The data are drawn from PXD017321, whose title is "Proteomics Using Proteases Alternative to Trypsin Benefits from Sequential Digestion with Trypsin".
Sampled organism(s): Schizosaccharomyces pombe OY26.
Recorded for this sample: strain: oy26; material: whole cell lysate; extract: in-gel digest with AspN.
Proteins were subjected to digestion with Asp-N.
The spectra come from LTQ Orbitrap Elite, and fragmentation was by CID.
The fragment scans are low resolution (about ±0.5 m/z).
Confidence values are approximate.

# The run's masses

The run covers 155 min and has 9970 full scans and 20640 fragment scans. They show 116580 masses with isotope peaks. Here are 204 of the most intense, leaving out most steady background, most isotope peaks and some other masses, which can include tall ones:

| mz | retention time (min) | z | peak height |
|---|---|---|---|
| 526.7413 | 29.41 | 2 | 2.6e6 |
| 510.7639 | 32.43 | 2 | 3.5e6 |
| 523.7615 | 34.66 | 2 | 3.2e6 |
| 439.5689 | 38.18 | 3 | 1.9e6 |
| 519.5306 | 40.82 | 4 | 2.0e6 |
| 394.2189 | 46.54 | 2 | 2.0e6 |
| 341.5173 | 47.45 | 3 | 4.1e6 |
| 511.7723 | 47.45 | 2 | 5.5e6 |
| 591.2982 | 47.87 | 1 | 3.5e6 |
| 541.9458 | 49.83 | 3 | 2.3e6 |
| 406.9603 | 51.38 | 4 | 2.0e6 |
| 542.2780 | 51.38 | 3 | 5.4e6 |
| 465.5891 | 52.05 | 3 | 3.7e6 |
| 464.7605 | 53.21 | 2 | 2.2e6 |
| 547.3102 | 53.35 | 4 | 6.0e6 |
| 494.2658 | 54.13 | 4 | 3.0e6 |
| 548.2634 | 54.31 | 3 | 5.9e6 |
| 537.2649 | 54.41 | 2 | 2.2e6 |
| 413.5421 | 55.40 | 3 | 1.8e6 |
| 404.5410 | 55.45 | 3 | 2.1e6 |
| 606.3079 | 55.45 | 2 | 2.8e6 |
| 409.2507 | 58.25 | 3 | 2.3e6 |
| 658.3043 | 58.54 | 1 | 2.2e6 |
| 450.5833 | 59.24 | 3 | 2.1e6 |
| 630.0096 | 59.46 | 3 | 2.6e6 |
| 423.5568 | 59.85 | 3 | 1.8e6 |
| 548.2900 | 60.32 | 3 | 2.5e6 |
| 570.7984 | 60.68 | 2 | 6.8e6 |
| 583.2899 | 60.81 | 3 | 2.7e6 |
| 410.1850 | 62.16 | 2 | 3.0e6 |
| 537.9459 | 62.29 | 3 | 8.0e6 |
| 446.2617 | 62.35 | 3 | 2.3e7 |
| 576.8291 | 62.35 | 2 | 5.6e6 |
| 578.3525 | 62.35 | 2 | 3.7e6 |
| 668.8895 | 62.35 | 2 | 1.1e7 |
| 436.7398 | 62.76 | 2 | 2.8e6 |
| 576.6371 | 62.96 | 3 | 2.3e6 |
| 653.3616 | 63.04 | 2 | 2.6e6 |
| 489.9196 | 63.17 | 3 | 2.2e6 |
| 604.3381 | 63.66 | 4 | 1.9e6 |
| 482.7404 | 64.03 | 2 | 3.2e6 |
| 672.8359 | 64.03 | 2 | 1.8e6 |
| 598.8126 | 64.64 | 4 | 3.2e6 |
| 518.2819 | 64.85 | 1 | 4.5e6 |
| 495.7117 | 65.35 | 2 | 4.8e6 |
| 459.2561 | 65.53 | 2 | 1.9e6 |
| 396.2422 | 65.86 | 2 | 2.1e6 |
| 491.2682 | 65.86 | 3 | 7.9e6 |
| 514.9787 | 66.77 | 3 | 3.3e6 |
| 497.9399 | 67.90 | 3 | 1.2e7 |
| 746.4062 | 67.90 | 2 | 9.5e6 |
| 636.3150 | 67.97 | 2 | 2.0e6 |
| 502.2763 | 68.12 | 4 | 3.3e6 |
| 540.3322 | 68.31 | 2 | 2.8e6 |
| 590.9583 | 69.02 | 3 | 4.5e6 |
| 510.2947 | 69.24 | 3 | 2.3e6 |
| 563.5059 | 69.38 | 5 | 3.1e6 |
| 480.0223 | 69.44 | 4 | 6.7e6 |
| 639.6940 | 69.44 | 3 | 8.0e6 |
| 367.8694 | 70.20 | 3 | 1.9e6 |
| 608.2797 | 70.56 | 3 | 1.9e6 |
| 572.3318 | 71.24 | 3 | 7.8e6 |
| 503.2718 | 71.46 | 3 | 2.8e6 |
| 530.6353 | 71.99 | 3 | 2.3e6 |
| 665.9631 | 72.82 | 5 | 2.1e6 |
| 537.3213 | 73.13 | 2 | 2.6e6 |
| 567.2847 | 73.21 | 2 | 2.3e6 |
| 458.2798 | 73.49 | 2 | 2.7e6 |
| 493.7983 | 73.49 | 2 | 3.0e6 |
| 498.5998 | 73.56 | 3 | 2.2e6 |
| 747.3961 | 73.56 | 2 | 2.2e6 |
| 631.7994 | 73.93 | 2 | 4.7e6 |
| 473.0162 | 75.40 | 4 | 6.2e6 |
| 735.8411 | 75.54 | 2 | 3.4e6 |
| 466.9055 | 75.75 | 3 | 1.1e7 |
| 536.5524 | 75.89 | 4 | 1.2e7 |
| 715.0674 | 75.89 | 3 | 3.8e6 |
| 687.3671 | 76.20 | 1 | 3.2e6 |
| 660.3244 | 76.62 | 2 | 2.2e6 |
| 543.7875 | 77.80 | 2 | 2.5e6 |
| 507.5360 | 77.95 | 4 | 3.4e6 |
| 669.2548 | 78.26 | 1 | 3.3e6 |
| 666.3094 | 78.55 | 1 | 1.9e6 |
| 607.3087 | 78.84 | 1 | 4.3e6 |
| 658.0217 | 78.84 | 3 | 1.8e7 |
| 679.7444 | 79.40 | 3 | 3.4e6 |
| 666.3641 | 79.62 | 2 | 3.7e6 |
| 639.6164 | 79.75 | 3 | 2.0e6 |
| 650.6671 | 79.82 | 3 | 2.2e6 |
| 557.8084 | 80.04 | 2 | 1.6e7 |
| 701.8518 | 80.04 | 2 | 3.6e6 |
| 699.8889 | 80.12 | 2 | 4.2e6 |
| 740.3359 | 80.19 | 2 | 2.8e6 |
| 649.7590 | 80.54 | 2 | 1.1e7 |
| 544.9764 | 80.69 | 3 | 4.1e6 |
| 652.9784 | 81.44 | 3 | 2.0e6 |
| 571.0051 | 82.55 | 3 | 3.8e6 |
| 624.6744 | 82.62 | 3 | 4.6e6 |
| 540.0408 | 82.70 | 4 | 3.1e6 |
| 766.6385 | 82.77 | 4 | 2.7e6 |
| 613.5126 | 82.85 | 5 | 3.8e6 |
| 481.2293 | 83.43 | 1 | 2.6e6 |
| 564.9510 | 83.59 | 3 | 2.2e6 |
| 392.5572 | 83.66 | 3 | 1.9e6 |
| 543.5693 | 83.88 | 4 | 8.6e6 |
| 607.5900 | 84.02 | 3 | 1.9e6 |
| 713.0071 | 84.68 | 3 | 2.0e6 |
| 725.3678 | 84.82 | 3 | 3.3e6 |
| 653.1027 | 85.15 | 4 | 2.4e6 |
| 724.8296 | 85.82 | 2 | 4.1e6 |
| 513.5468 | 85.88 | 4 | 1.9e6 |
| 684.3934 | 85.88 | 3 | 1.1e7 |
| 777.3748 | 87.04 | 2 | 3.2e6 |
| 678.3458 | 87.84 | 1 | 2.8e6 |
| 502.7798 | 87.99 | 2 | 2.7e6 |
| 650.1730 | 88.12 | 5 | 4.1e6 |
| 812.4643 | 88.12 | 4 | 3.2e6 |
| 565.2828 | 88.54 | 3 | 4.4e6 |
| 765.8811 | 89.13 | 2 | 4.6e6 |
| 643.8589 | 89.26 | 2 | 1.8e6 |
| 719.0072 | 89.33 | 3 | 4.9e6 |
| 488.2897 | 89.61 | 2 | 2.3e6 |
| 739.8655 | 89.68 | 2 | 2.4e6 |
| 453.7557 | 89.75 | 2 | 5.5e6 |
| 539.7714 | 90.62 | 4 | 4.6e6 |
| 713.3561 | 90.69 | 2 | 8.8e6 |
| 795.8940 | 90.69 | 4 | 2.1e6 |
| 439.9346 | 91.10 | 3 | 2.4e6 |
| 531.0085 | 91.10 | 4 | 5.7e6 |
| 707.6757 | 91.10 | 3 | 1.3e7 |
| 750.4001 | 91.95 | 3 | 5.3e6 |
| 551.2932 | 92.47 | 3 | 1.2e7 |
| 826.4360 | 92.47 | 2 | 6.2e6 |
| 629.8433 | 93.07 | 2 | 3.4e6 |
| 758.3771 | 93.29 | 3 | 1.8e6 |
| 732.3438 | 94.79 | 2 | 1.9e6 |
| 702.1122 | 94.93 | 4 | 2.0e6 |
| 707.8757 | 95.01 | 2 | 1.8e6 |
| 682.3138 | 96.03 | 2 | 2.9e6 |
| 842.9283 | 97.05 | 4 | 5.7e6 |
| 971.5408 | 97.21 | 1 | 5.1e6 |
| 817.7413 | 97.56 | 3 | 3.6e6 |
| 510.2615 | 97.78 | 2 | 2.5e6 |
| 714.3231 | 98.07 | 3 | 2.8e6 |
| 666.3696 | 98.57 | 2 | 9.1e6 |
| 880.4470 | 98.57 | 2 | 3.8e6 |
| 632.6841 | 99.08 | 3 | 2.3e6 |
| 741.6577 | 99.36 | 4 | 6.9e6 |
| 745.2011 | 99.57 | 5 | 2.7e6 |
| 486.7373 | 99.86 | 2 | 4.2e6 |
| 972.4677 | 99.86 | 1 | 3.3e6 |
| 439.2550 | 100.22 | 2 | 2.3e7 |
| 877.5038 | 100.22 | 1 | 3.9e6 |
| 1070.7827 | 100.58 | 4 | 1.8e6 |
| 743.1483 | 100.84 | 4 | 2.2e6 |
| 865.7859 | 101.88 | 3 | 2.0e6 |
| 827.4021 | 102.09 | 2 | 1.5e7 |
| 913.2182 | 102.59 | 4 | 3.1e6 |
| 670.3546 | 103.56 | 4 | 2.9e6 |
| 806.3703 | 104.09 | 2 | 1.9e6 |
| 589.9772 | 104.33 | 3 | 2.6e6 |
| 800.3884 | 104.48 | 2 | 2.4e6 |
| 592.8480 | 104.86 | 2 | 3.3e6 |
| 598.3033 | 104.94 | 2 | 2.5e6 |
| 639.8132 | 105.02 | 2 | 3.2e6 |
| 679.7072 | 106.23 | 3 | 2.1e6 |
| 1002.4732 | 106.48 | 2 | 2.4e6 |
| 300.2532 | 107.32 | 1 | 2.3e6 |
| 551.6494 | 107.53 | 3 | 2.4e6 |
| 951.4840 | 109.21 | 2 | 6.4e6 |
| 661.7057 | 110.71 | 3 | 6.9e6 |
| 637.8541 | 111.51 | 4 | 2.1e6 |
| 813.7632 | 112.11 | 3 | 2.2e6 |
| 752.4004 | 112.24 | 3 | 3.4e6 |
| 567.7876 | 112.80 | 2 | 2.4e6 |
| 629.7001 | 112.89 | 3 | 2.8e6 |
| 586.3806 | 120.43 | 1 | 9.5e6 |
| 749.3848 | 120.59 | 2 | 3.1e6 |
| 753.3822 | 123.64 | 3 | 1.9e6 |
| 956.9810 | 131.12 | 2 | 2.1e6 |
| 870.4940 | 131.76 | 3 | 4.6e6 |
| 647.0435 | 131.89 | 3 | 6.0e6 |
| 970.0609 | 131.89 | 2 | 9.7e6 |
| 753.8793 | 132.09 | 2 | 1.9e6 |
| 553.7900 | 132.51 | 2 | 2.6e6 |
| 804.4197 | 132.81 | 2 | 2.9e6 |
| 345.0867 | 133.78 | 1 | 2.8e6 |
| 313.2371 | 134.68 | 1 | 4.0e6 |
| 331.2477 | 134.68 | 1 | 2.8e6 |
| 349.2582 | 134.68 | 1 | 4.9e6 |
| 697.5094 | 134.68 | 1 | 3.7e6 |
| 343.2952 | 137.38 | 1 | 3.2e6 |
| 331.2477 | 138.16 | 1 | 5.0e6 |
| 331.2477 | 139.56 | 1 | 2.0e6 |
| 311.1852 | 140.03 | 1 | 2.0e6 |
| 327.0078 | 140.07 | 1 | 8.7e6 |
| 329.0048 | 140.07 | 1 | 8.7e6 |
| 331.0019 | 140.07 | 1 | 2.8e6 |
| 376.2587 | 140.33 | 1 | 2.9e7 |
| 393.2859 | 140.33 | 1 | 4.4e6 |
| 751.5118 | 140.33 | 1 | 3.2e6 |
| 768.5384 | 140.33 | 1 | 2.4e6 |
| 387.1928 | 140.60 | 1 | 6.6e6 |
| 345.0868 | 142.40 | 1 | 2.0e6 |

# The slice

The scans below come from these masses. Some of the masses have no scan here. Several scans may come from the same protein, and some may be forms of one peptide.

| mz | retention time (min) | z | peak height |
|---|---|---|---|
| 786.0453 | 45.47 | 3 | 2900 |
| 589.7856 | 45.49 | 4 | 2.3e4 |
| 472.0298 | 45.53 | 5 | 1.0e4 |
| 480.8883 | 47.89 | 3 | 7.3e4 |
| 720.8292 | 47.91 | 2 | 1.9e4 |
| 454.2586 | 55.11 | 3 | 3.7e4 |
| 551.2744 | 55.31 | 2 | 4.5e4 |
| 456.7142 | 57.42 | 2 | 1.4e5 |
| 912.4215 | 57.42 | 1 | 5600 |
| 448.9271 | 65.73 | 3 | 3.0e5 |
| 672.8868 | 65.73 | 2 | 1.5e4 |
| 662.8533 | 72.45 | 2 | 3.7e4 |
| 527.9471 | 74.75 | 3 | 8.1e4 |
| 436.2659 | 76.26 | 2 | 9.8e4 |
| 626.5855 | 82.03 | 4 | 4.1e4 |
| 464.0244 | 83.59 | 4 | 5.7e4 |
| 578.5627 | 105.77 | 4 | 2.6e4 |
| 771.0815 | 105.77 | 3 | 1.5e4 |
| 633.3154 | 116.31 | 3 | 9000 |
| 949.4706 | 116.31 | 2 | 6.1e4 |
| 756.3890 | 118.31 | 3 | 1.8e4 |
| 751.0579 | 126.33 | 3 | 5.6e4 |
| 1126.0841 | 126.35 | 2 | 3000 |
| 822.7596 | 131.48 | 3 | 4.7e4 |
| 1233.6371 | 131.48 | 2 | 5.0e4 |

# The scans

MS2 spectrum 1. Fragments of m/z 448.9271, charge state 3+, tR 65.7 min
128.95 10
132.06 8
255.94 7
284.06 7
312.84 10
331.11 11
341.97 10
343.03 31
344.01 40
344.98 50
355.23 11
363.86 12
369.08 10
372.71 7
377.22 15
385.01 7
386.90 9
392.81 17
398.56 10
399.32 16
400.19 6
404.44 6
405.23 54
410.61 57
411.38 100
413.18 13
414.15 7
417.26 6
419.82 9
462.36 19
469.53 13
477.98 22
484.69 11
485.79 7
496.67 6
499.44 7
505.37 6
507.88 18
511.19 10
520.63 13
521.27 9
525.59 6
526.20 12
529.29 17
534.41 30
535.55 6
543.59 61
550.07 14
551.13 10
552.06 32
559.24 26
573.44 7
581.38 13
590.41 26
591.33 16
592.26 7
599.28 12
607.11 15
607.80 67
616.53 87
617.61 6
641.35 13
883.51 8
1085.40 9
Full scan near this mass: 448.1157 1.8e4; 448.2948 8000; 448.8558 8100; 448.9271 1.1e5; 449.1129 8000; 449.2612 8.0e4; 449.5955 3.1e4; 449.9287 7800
Peaks accounted for:
  132.06 y1+ +L
  331.11 y3+ +AK
  462.36 y4+ +M
  410.61 y10+++
  641.35 b5+
  883.51 b7+ +LE
  507.88 b8++ +M
  1085.40 b9+ +A
  543.59 b9++
  607.80 b10++ +K
  405.23 b10+++
  573.44 y5-H2O+
  534.41 b9-H2O++
Peptide call: DKRLQLEMAKL
How sure: 99%
From: Meiotically up-regulated gene 64 protein (mug64, Q10253)

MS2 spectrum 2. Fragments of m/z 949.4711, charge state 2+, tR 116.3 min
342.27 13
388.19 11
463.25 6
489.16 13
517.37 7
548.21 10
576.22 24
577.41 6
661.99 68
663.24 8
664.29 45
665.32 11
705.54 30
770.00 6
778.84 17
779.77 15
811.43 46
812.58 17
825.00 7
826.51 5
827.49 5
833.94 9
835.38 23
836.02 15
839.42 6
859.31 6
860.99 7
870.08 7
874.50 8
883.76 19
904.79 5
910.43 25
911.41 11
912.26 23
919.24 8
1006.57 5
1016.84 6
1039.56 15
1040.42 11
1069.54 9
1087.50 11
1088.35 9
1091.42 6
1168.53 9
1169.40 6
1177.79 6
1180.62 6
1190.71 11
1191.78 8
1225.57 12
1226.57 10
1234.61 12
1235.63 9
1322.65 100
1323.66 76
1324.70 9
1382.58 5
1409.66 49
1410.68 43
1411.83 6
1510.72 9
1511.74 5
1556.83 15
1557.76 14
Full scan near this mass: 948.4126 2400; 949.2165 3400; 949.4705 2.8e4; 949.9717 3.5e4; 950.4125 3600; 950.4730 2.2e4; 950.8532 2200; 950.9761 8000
Peaks accounted for:
  388.19 y4+
  517.37 y5+ +E
  664.29 y6+ +F
  811.43 y7+ +F
  910.43 y8+ +V
  1039.56 y9+ +E
  1168.53 y10+ +E
  1225.57 y11+ +G
  1322.65 y12+ +P
  661.99 y12++
  1409.66 y13+ +S
  705.54 y13++
  1556.83 y14+ +F
  778.84 y14++
  835.38 y15++ +I
  342.27 b3+ +DII
  489.16 b4+ +F
  576.22 b5+ +S
  859.31 b8+ +PGE
  1087.50 b10+ +EV
  1234.61 b11+ +F
  1510.72 b13+ +FE
  833.94 b14++ +R
  770.00 y14-H2O++
  826.51 y15-H2O++
  1069.54 b10-H2O+
  548.21 a5+
  577.41 b5+ isotope
  665.32 y6+ isotope
  812.58 y7+ isotope
  911.41 y8+ isotope
  1040.42 y9+ isotope
  1088.35 b10+ isotope
  1169.40 y10+ isotope
  1226.57 y11+ isotope
  1235.63 b11+ isotope
  1323.66 y12+ isotope
  1410.68 y13+ isotope
  1511.74 b13+ isotope
  1557.76 y14+ isotope
Peptide call: DIIFSPGEEVFFERVGG
How sure: 99%
From: Probable peptidyl-prolyl cis-trans isomerase C27F1.06c (SPAC27F1.06c, Q10175)

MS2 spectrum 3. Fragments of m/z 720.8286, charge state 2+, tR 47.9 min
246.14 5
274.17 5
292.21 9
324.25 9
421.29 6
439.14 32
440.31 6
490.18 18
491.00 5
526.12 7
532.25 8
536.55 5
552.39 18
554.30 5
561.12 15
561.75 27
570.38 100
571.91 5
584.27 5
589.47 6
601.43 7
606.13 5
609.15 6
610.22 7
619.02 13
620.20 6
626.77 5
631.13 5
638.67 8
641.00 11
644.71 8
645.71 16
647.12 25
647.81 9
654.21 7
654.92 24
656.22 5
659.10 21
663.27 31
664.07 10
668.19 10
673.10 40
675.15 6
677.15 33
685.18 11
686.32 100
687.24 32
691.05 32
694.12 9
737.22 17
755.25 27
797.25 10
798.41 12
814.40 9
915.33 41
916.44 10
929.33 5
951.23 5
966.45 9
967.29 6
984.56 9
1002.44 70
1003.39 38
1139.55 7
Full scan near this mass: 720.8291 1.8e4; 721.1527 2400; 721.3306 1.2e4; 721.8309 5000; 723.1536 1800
Peaks accounted for:
  490.18 y4+
  686.32 y6+ +PV
  814.40 y7+ +Q
  915.33 y8+ +T
  1002.44 y9+ +S
  1139.55 y10+ +H
  570.38 y10++
  663.27 y11++ +W
  439.14 b3+ +DWH
  526.12 b4+ +S
  755.25 b6+ +TQ
  797.25 y7-NH3+
  609.15 b5-H2O+
  737.22 b6-H2O+
  274.17 a2+
  440.31 b3+ isotope
  491.00 y4+ isotope
  687.24 y6+ isotope
  916.44 y8+ isotope
  1003.39 y9+ isotope
Peptide call: DWHSTQPVREGE
How sure: 99%
From: Probable phosphoadenosine phosphosulfate reductase (met16, Q10270)

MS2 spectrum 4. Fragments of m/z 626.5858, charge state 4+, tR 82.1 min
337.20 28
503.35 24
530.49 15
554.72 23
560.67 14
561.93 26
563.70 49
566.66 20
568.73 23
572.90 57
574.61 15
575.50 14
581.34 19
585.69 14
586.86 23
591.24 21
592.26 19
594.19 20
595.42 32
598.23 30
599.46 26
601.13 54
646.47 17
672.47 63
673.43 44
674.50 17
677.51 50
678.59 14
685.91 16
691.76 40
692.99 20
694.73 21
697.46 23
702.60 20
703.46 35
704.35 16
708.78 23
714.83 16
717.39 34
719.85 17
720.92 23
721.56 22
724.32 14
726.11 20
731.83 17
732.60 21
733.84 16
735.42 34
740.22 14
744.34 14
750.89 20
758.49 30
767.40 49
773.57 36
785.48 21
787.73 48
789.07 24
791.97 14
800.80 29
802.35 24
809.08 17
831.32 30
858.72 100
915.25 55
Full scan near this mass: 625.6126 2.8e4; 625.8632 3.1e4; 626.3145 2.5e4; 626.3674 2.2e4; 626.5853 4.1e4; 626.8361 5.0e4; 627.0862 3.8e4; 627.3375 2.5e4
Peaks accounted for:
  503.35 y4+
  703.46 y6+ +SI
  802.35 y7+ +V
  732.60 y12++
  789.07 y13++ +I
  735.42 y18+++
  787.73 b13++
  601.13 b15+++ +QV
  704.35 y6+ isotope
Peptide call: DANLQEKKIFEEKQVSIFSHL
How sure: 95%
From: Translation initiation factor eIF2B subunit delta (tif224, Q09924)

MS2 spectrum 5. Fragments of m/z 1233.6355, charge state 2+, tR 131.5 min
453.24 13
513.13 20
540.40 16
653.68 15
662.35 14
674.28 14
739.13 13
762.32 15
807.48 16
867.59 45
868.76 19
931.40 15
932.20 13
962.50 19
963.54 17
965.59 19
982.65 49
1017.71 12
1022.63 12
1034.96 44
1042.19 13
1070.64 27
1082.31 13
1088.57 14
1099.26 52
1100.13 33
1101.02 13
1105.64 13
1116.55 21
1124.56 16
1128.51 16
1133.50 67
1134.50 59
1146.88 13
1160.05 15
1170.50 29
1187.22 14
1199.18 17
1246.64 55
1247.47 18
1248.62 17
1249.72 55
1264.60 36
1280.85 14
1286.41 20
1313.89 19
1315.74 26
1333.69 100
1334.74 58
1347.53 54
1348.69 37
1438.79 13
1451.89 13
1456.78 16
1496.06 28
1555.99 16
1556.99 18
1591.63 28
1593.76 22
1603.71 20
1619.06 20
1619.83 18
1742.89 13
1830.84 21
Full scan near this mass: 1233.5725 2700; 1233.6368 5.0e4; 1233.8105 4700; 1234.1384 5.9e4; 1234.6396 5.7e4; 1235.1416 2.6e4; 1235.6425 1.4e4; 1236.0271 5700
Peaks accounted for:
  453.24 y4+
  1333.69 y12+
  807.48 b7+
  1133.50 b10+ +NLV
  1246.64 b11+ +L
  1456.78 b13+ +PI
  1555.99 b14+ +V
  1116.55 b10-NH3+
  1438.79 b13-H2O+
  1105.64 a10+ or y10-H2O+
  1315.74 y12-H2O+ or a12+
  1134.50 b10+ isotope
  1247.47 b11+ isotope
  1334.74 y12+ isotope
  1556.99 b14+ isotope
Peptide call: DSLKEAYNLVLPIVETVEVDGY
How sure: 90%
From: Meiotically up-regulated gene 64 protein (mug64, Q10253)

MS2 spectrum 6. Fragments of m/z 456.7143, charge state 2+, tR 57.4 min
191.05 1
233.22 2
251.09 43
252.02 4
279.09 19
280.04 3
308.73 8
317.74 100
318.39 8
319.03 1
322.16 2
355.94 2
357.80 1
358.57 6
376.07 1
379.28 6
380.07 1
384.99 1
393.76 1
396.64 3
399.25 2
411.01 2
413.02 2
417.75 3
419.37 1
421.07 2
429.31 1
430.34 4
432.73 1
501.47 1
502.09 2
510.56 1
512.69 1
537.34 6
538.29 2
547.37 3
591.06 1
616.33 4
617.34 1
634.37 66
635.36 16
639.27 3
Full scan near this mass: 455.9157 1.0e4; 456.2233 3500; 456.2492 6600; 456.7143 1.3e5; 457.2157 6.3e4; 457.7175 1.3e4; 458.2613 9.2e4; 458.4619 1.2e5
Peaks accounted for:
  322.16 y2+ +FR
  537.34 y4+ +TN
  634.37 y5+ +P
  317.74 y5++
  279.09 b2+ +DY
  616.33 y5-H2O+
  308.73 y5-H2O++
  251.09 a2+
  538.29 y4+ isotope
  635.36 y5+ isotope
Peptide call: DYPTNFR
How sure: 99%
From: Meiotically up-regulated gene 64 protein (mug64, Q10253)

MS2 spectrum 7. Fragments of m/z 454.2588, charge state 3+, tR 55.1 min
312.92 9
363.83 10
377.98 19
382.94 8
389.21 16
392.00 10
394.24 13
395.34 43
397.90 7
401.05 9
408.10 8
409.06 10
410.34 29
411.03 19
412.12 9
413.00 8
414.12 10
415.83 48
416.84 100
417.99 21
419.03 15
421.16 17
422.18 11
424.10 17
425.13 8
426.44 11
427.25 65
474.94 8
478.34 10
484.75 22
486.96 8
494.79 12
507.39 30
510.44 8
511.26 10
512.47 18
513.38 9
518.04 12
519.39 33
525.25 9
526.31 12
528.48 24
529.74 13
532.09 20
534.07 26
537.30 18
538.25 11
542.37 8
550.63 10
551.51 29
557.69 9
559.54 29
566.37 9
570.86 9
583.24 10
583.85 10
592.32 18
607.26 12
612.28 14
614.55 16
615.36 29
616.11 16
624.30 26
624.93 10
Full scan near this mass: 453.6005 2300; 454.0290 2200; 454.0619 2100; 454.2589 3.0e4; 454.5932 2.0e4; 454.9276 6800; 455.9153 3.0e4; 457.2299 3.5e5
Peaks accounted for:
  478.34 y4+
  607.26 y5+ +E
  559.54 y9++
  377.98 b6++
  551.51 b9++ +EM(ox)A
  542.37 b9-H2O++
Peptide call: DKRLQLEM(ox)AKL
How sure: 98%
From: Meiotically up-regulated gene 64 protein (mug64, Q10253)

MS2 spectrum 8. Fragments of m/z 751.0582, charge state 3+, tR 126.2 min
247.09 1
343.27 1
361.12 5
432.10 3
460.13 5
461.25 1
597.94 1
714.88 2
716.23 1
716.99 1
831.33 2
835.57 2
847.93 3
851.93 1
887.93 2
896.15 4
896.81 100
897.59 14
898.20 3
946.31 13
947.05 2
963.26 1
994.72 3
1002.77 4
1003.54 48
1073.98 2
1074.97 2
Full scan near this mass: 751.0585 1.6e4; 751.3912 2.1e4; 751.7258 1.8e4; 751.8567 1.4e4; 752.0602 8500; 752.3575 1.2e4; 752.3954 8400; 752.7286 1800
Peaks accounted for:
  847.93 y14++
  946.31 y16++ +VP
  1003.54 y17++ +N
  247.09 b2+ +DM
  361.12 b3+ +N
  460.13 b4+ +V
  896.81 y15++ or b15++
  461.25 b4+ isotope
Peptide call: DMNVPLIFINTLHHFPETL
How sure: 90%
From: Probable phosphoadenosine phosphosulfate reductase (met16, Q10270)

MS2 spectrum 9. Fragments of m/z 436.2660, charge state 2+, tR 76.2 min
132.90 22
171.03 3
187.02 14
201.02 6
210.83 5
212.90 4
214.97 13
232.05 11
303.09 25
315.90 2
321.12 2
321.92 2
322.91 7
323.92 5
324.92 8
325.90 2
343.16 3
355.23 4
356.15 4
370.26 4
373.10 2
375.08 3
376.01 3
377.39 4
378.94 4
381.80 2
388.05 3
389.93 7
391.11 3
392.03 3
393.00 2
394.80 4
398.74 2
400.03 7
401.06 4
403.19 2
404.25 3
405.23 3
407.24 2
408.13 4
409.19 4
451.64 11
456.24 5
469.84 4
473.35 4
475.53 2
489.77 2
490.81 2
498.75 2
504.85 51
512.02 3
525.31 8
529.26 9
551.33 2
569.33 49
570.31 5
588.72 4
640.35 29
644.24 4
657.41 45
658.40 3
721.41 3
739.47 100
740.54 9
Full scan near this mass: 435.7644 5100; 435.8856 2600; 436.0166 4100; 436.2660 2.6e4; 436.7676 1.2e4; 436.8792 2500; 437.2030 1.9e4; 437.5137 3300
Peaks accounted for:
  132.90 y1+ +N
  232.05 y2+ +V
  303.09 y3+ +A
  529.26 y5+ +LL
  657.41 y6+ +K
  214.97 b2+ +DV
  343.16 b3+ +K
  456.24 b4+ +L
  569.33 b5+ +L
  640.35 b6+ +A
  739.47 b7+ +V
  551.33 b5-H2O+
  721.41 b7-H2O+
  187.02 a2+
  570.31 b5+ isotope
  658.40 y6+ isotope
  740.54 b7+ isotope
Peptide call: DVKLLAVN
How sure: 99%
From: Probable peptidyl-prolyl cis-trans isomerase C27F1.06c (SPAC27F1.06c, Q10175)

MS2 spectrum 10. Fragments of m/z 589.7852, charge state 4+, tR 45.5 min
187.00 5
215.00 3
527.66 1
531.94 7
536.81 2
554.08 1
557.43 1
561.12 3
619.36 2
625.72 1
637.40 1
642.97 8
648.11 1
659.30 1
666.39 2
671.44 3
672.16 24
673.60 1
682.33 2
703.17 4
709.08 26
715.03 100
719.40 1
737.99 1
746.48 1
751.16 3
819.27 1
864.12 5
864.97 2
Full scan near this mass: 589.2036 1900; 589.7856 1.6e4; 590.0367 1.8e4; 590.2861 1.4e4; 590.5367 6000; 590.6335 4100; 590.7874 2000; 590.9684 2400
Peaks accounted for:
  561.12 y5+
  751.16 y13++
  864.12 y15++ +PE
  642.97 y17+++ +AK
  672.16 y18+++ +S
  715.03 y19+++ +E
  215.00 b2+ +DV
  187.00 a2+
Peptide call: DVESAKPENLEHC(cam)KSAVRSAE
How sure: 90%
From: Meiotically up-regulated gene 64 protein (mug64, Q10253)

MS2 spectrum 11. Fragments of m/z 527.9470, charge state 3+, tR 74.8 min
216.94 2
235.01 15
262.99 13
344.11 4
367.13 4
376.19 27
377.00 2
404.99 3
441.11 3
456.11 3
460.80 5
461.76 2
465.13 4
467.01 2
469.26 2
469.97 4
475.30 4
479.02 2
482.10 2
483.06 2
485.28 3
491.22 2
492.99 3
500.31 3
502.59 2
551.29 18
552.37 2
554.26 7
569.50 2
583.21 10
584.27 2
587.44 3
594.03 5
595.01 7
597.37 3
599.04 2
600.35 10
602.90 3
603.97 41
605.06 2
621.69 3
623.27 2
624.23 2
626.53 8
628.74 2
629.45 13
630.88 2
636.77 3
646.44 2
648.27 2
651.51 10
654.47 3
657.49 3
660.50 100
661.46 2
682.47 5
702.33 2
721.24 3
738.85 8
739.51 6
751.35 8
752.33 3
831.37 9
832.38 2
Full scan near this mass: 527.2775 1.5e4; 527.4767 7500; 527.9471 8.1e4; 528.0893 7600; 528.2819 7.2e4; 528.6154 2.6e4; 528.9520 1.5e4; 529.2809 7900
Peaks accounted for:
  583.21 y5+
  751.35 y7+ +PA
  554.26 y10++ +KVE
  603.97 y11++ +V
  660.50 y12++ +L
  262.99 b2+ +DF
  475.30 b4+ +LV
  702.33 b6+ +KV
  831.37 b7+ +E
  500.31 b9++ +PA
  738.85 b13++
  651.51 y12-H2O++
  235.01 a2+
  376.19 b3+ or y7++
  584.27 y5+ isotope
  752.33 y7+ isotope
  832.38 b7+ isotope
Peptide call: DFLVKVEPASRAYS
How sure: 99%
From: Probable phosphoadenosine phosphosulfate reductase (met16, Q10270)

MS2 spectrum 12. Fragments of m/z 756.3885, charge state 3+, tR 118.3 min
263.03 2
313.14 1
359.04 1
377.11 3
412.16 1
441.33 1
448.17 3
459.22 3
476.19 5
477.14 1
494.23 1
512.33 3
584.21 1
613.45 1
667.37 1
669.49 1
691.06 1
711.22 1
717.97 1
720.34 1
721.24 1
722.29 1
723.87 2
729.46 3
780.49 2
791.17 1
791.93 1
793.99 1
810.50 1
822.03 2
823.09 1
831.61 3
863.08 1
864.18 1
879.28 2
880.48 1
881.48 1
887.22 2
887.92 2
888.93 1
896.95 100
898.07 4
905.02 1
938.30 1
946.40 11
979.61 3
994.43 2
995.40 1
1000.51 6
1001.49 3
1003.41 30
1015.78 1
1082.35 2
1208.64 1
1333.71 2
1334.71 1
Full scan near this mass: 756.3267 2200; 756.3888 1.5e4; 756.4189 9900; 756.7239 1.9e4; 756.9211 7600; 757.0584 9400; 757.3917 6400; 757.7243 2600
Compared with scan 8, the neutral mass is about 15.99 Da heavier. The peaks in common include that scan's y17++. Moved by the same mass: that scan's b2+ to 263.03, b3+ to 377.11, b4+ to 476.19.
Peaks accounted for:
  459.22 y4+
  896.95 y15++
  1003.41 y17++ +NV
  263.03 b2+ +DM(ox)
  377.11 b3+ +N
  476.19 b4+ +V
  946.40 b8+
  831.61 b14++
  448.17 a4+
  477.14 b4+ isotope
Peptide call: DM(ox)NVPLIFINTLHHFPETL
How sure: 99%
From: Probable phosphoadenosine phosphosulfate reductase (met16, Q10270)

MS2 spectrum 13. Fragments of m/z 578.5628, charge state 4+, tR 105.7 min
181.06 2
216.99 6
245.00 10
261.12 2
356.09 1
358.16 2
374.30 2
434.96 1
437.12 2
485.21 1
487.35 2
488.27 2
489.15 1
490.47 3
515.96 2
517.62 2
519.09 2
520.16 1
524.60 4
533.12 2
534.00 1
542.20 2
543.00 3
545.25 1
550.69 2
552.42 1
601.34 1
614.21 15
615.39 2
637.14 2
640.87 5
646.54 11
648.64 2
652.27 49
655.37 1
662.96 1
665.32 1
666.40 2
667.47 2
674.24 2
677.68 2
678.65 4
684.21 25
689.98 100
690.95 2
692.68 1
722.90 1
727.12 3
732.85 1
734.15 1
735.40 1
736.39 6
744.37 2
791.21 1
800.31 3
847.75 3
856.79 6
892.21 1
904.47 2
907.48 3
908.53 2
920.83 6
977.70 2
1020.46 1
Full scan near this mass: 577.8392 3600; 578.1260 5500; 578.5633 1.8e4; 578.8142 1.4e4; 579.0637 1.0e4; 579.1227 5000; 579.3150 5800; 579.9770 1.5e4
Peaks accounted for:
  261.12 y2+ +NK
  487.35 y4+ +IL
  744.37 y6+ +EQ
  907.48 y7+ +Y
  856.79 y14++
  920.83 y16++ +GA
  614.21 y16+++
  977.70 y17++ +N
  652.27 y17+++
  689.98 y18+++ +L
  245.00 b2+ +DE
  646.54 b12++
  216.99 a2+
  908.53 y7+ isotope
Peptide call: DELNGAIEHAKILYEQILNK
How sure: 99%
From: Meiotically up-regulated gene 64 protein (mug64, Q10253)

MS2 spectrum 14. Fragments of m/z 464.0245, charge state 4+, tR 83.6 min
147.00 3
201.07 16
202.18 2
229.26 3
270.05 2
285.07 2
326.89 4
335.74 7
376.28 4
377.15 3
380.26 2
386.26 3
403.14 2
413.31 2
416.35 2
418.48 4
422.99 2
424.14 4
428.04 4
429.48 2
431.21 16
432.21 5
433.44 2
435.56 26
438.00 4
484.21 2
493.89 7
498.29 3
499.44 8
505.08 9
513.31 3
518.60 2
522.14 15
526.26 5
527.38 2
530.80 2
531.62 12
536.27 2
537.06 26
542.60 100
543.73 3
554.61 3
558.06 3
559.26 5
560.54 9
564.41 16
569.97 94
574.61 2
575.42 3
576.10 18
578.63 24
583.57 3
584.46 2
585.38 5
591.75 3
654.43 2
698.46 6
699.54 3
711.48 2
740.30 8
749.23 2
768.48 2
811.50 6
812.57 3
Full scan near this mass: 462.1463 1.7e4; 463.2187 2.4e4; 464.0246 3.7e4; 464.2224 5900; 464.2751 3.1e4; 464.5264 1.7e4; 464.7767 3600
Peaks accounted for:
  147.00 y1+ +Q
  431.21 y3+ +FH
  559.26 y4+ +K
  522.14 y8++
  578.63 y9++ +I
  542.60 y13+++
  229.26 b2+ +DL
  498.29 b4+ +LR
  585.38 b5+ +S
  698.46 b6+ +I
  811.50 b7+ +I
  569.97 b14+++
  654.43 y5-H2O+
  201.07 a2+
  432.21 y3+ isotope
  699.54 b6+ isotope
  812.57 b7+ isotope
Peptide call: DLLRSIIKNQLKFHQ
How sure: 99%
From: Meiotically up-regulated gene 64 protein (mug64, Q10253)

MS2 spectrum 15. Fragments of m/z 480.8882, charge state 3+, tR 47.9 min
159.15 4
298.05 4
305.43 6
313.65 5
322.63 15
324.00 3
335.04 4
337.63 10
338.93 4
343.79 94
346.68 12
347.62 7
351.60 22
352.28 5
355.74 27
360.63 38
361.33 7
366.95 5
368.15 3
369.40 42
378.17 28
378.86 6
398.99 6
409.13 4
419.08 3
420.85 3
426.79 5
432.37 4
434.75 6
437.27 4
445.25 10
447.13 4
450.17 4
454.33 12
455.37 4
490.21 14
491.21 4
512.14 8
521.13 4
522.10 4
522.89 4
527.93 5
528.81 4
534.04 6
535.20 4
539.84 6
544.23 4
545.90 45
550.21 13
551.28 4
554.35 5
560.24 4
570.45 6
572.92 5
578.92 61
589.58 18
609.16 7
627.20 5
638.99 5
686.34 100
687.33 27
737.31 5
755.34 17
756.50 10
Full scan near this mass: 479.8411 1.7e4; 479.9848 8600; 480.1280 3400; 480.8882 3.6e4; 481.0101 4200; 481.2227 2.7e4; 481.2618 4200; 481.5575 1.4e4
Same neutral mass as scan 3, at another charge and at about the same time. Shared peaks include that scan's b6+, y4+ and y6+.
Peaks accounted for:
  490.21 y4+
  686.34 y6+ +PV
  343.79 y6++
  627.20 b5+
  755.34 b6+ +Q
  378.17 b6++
  369.40 b6-H2O++
  159.15 imm. W
  491.21 y4+ isotope
  687.33 y6+ isotope
  756.50 b6+ isotope
Peptide call: DWHSTQPVREGE
How sure: 99%
From: Probable phosphoadenosine phosphosulfate reductase (met16, Q10270)

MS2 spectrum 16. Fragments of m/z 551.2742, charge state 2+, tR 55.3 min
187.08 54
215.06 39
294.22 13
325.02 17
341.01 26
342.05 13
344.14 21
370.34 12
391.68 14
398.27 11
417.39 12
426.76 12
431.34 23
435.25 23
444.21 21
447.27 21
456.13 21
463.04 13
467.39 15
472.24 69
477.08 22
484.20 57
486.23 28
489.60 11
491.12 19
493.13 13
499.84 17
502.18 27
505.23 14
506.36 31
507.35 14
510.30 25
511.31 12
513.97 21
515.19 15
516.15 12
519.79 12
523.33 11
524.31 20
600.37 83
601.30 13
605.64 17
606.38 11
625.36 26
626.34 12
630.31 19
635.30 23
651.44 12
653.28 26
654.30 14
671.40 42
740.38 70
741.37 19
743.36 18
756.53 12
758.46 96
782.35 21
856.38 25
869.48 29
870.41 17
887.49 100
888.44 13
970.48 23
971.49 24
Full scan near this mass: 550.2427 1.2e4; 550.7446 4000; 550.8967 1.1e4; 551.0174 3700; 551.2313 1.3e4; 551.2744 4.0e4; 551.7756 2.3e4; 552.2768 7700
Peaks accounted for:
  472.24 y4+
  600.37 y5+ +K
  671.40 y6+ +A
  758.46 y7+ +S
  887.49 y8+ +E
  444.21 y8++
  215.06 b2+ +DV
  344.14 b3+ +E
  431.34 b4+ +S
  502.18 b5+ +A
  630.31 b6+ +K
  856.38 b8+ +PE
  970.48 b9+ +N
  869.48 y8-H2O+
  484.20 b5-H2O+
  187.08 a2+
  601.30 y5+ isotope
  888.44 y8+ isotope
Peptide call: DVESAKPENL
How sure: 99%
From: Meiotically up-regulated gene 64 protein (mug64, Q10253)

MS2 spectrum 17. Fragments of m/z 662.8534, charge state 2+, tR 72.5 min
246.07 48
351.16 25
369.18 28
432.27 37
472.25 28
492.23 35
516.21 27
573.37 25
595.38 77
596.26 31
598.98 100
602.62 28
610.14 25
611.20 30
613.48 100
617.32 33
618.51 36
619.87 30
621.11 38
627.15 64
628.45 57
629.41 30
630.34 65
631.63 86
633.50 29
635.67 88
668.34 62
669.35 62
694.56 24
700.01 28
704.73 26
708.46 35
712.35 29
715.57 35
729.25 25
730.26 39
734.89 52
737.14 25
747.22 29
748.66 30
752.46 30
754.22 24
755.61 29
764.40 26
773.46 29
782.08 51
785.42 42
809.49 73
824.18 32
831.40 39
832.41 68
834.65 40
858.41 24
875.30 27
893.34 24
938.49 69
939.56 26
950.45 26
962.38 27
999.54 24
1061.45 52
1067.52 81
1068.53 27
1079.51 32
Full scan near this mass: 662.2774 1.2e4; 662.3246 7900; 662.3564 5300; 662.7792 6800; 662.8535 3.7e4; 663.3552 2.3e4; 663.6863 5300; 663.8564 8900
Peaks accounted for:
  246.07 y2+ +KV
  432.27 y4+ +SV
  595.38 y5+ +Y
  708.46 y6+ +L
  809.49 y7+ +T
  938.49 y8+ +E
  1067.52 y9+ +E
  516.21 b4+
  617.32 b5+ +T
  730.26 b6+ +L
  893.34 b7+ +Y
  1079.51 b9+ +SV
  369.18 b3-H2O+
  712.35 b6-H2O+
  875.30 b7-H2O+
  962.38 b8-H2O+
  1061.45 b9-H2O+
  596.26 y5+ isotope
  939.56 y8+ isotope
  1068.53 y9+ isotope
Peptide call: (ac)-SKEETLYSVKV
How sure: 98%
From: Probable peptidyl-prolyl cis-trans isomerase C27F1.06c (SPAC27F1.06c, Q10175)

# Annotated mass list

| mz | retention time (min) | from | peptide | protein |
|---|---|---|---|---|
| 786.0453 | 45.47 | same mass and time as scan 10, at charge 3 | DVESAKPENLEHC(cam)KSAVRSAE | mug64 |
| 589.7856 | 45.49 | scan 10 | DVESAKPENLEHC(cam)KSAVRSAE | mug64 |
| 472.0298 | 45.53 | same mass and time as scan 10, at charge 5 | DVESAKPENLEHC(cam)KSAVRSAE | mug64 |
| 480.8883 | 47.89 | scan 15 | DWHSTQPVREGE | met16 |
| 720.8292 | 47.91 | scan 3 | DWHSTQPVREGE | met16 |
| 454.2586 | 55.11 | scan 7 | DKRLQLEM(ox)AKL | mug64 |
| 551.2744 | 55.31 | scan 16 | DVESAKPENL | mug64 |
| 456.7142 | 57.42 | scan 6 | DYPTNFR | mug64 |
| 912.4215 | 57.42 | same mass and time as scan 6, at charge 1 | DYPTNFR | mug64 |
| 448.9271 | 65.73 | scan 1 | DKRLQLEMAKL | mug64 |
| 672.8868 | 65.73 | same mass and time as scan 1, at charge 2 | DKRLQLEMAKL | mug64 |
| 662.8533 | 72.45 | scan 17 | (ac)-SKEETLYSVKV | SPAC27F1.06c |
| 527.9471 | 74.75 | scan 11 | DFLVKVEPASRAYS | met16 |
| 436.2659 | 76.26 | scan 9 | DVKLLAVN | SPAC27F1.06c |
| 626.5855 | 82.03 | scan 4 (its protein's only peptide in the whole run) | DANLQEKKIFEEKQVSIFSHL | tif224 (rests on one peptide) |
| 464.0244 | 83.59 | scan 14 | DLLRSIIKNQLKFHQ | mug64 |
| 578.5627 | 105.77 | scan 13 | DELNGAIEHAKILYEQILNK | mug64 |
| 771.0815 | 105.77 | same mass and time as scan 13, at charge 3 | DELNGAIEHAKILYEQILNK | mug64 |
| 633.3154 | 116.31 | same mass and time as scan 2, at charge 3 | DIIFSPGEEVFFERVGG | SPAC27F1.06c |
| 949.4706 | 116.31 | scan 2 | DIIFSPGEEVFFERVGG | SPAC27F1.06c |
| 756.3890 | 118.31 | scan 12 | DM(ox)NVPLIFINTLHHFPETL | met16 |
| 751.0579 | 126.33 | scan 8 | DMNVPLIFINTLHHFPETL | met16 |
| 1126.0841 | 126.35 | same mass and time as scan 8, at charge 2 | DMNVPLIFINTLHHFPETL | met16 |
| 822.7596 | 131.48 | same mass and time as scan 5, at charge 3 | DSLKEAYNLVLPIVETVEVDGY | mug64 |
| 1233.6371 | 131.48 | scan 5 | DSLKEAYNLVLPIVETVEVDGY | mug64 |

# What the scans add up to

- Scans 1, 5, 6, 7, 10, 13, 14 and 16: 7 peptides of Meiotically up-regulated gene 64 protein (mug64, Q10253). These scans cover residues 55-83, 205-256 and 261-275 of its 286 residues.
- Scans 2, 9 and 17: 3 peptides of Probable peptidyl-prolyl cis-trans isomerase C27F1.06c (SPAC27F1.06c, Q10175). These scans cover residues 2-12, 95-111 and 355-362 of its 362 residues.
- Scans 3, 8, 11, 12 and 15: 3 peptides of Probable phosphoadenosine phosphosulfate reductase (met16, Q10270). These scans cover residues 69-87, 133-146 and 215-226 of its 266 residues.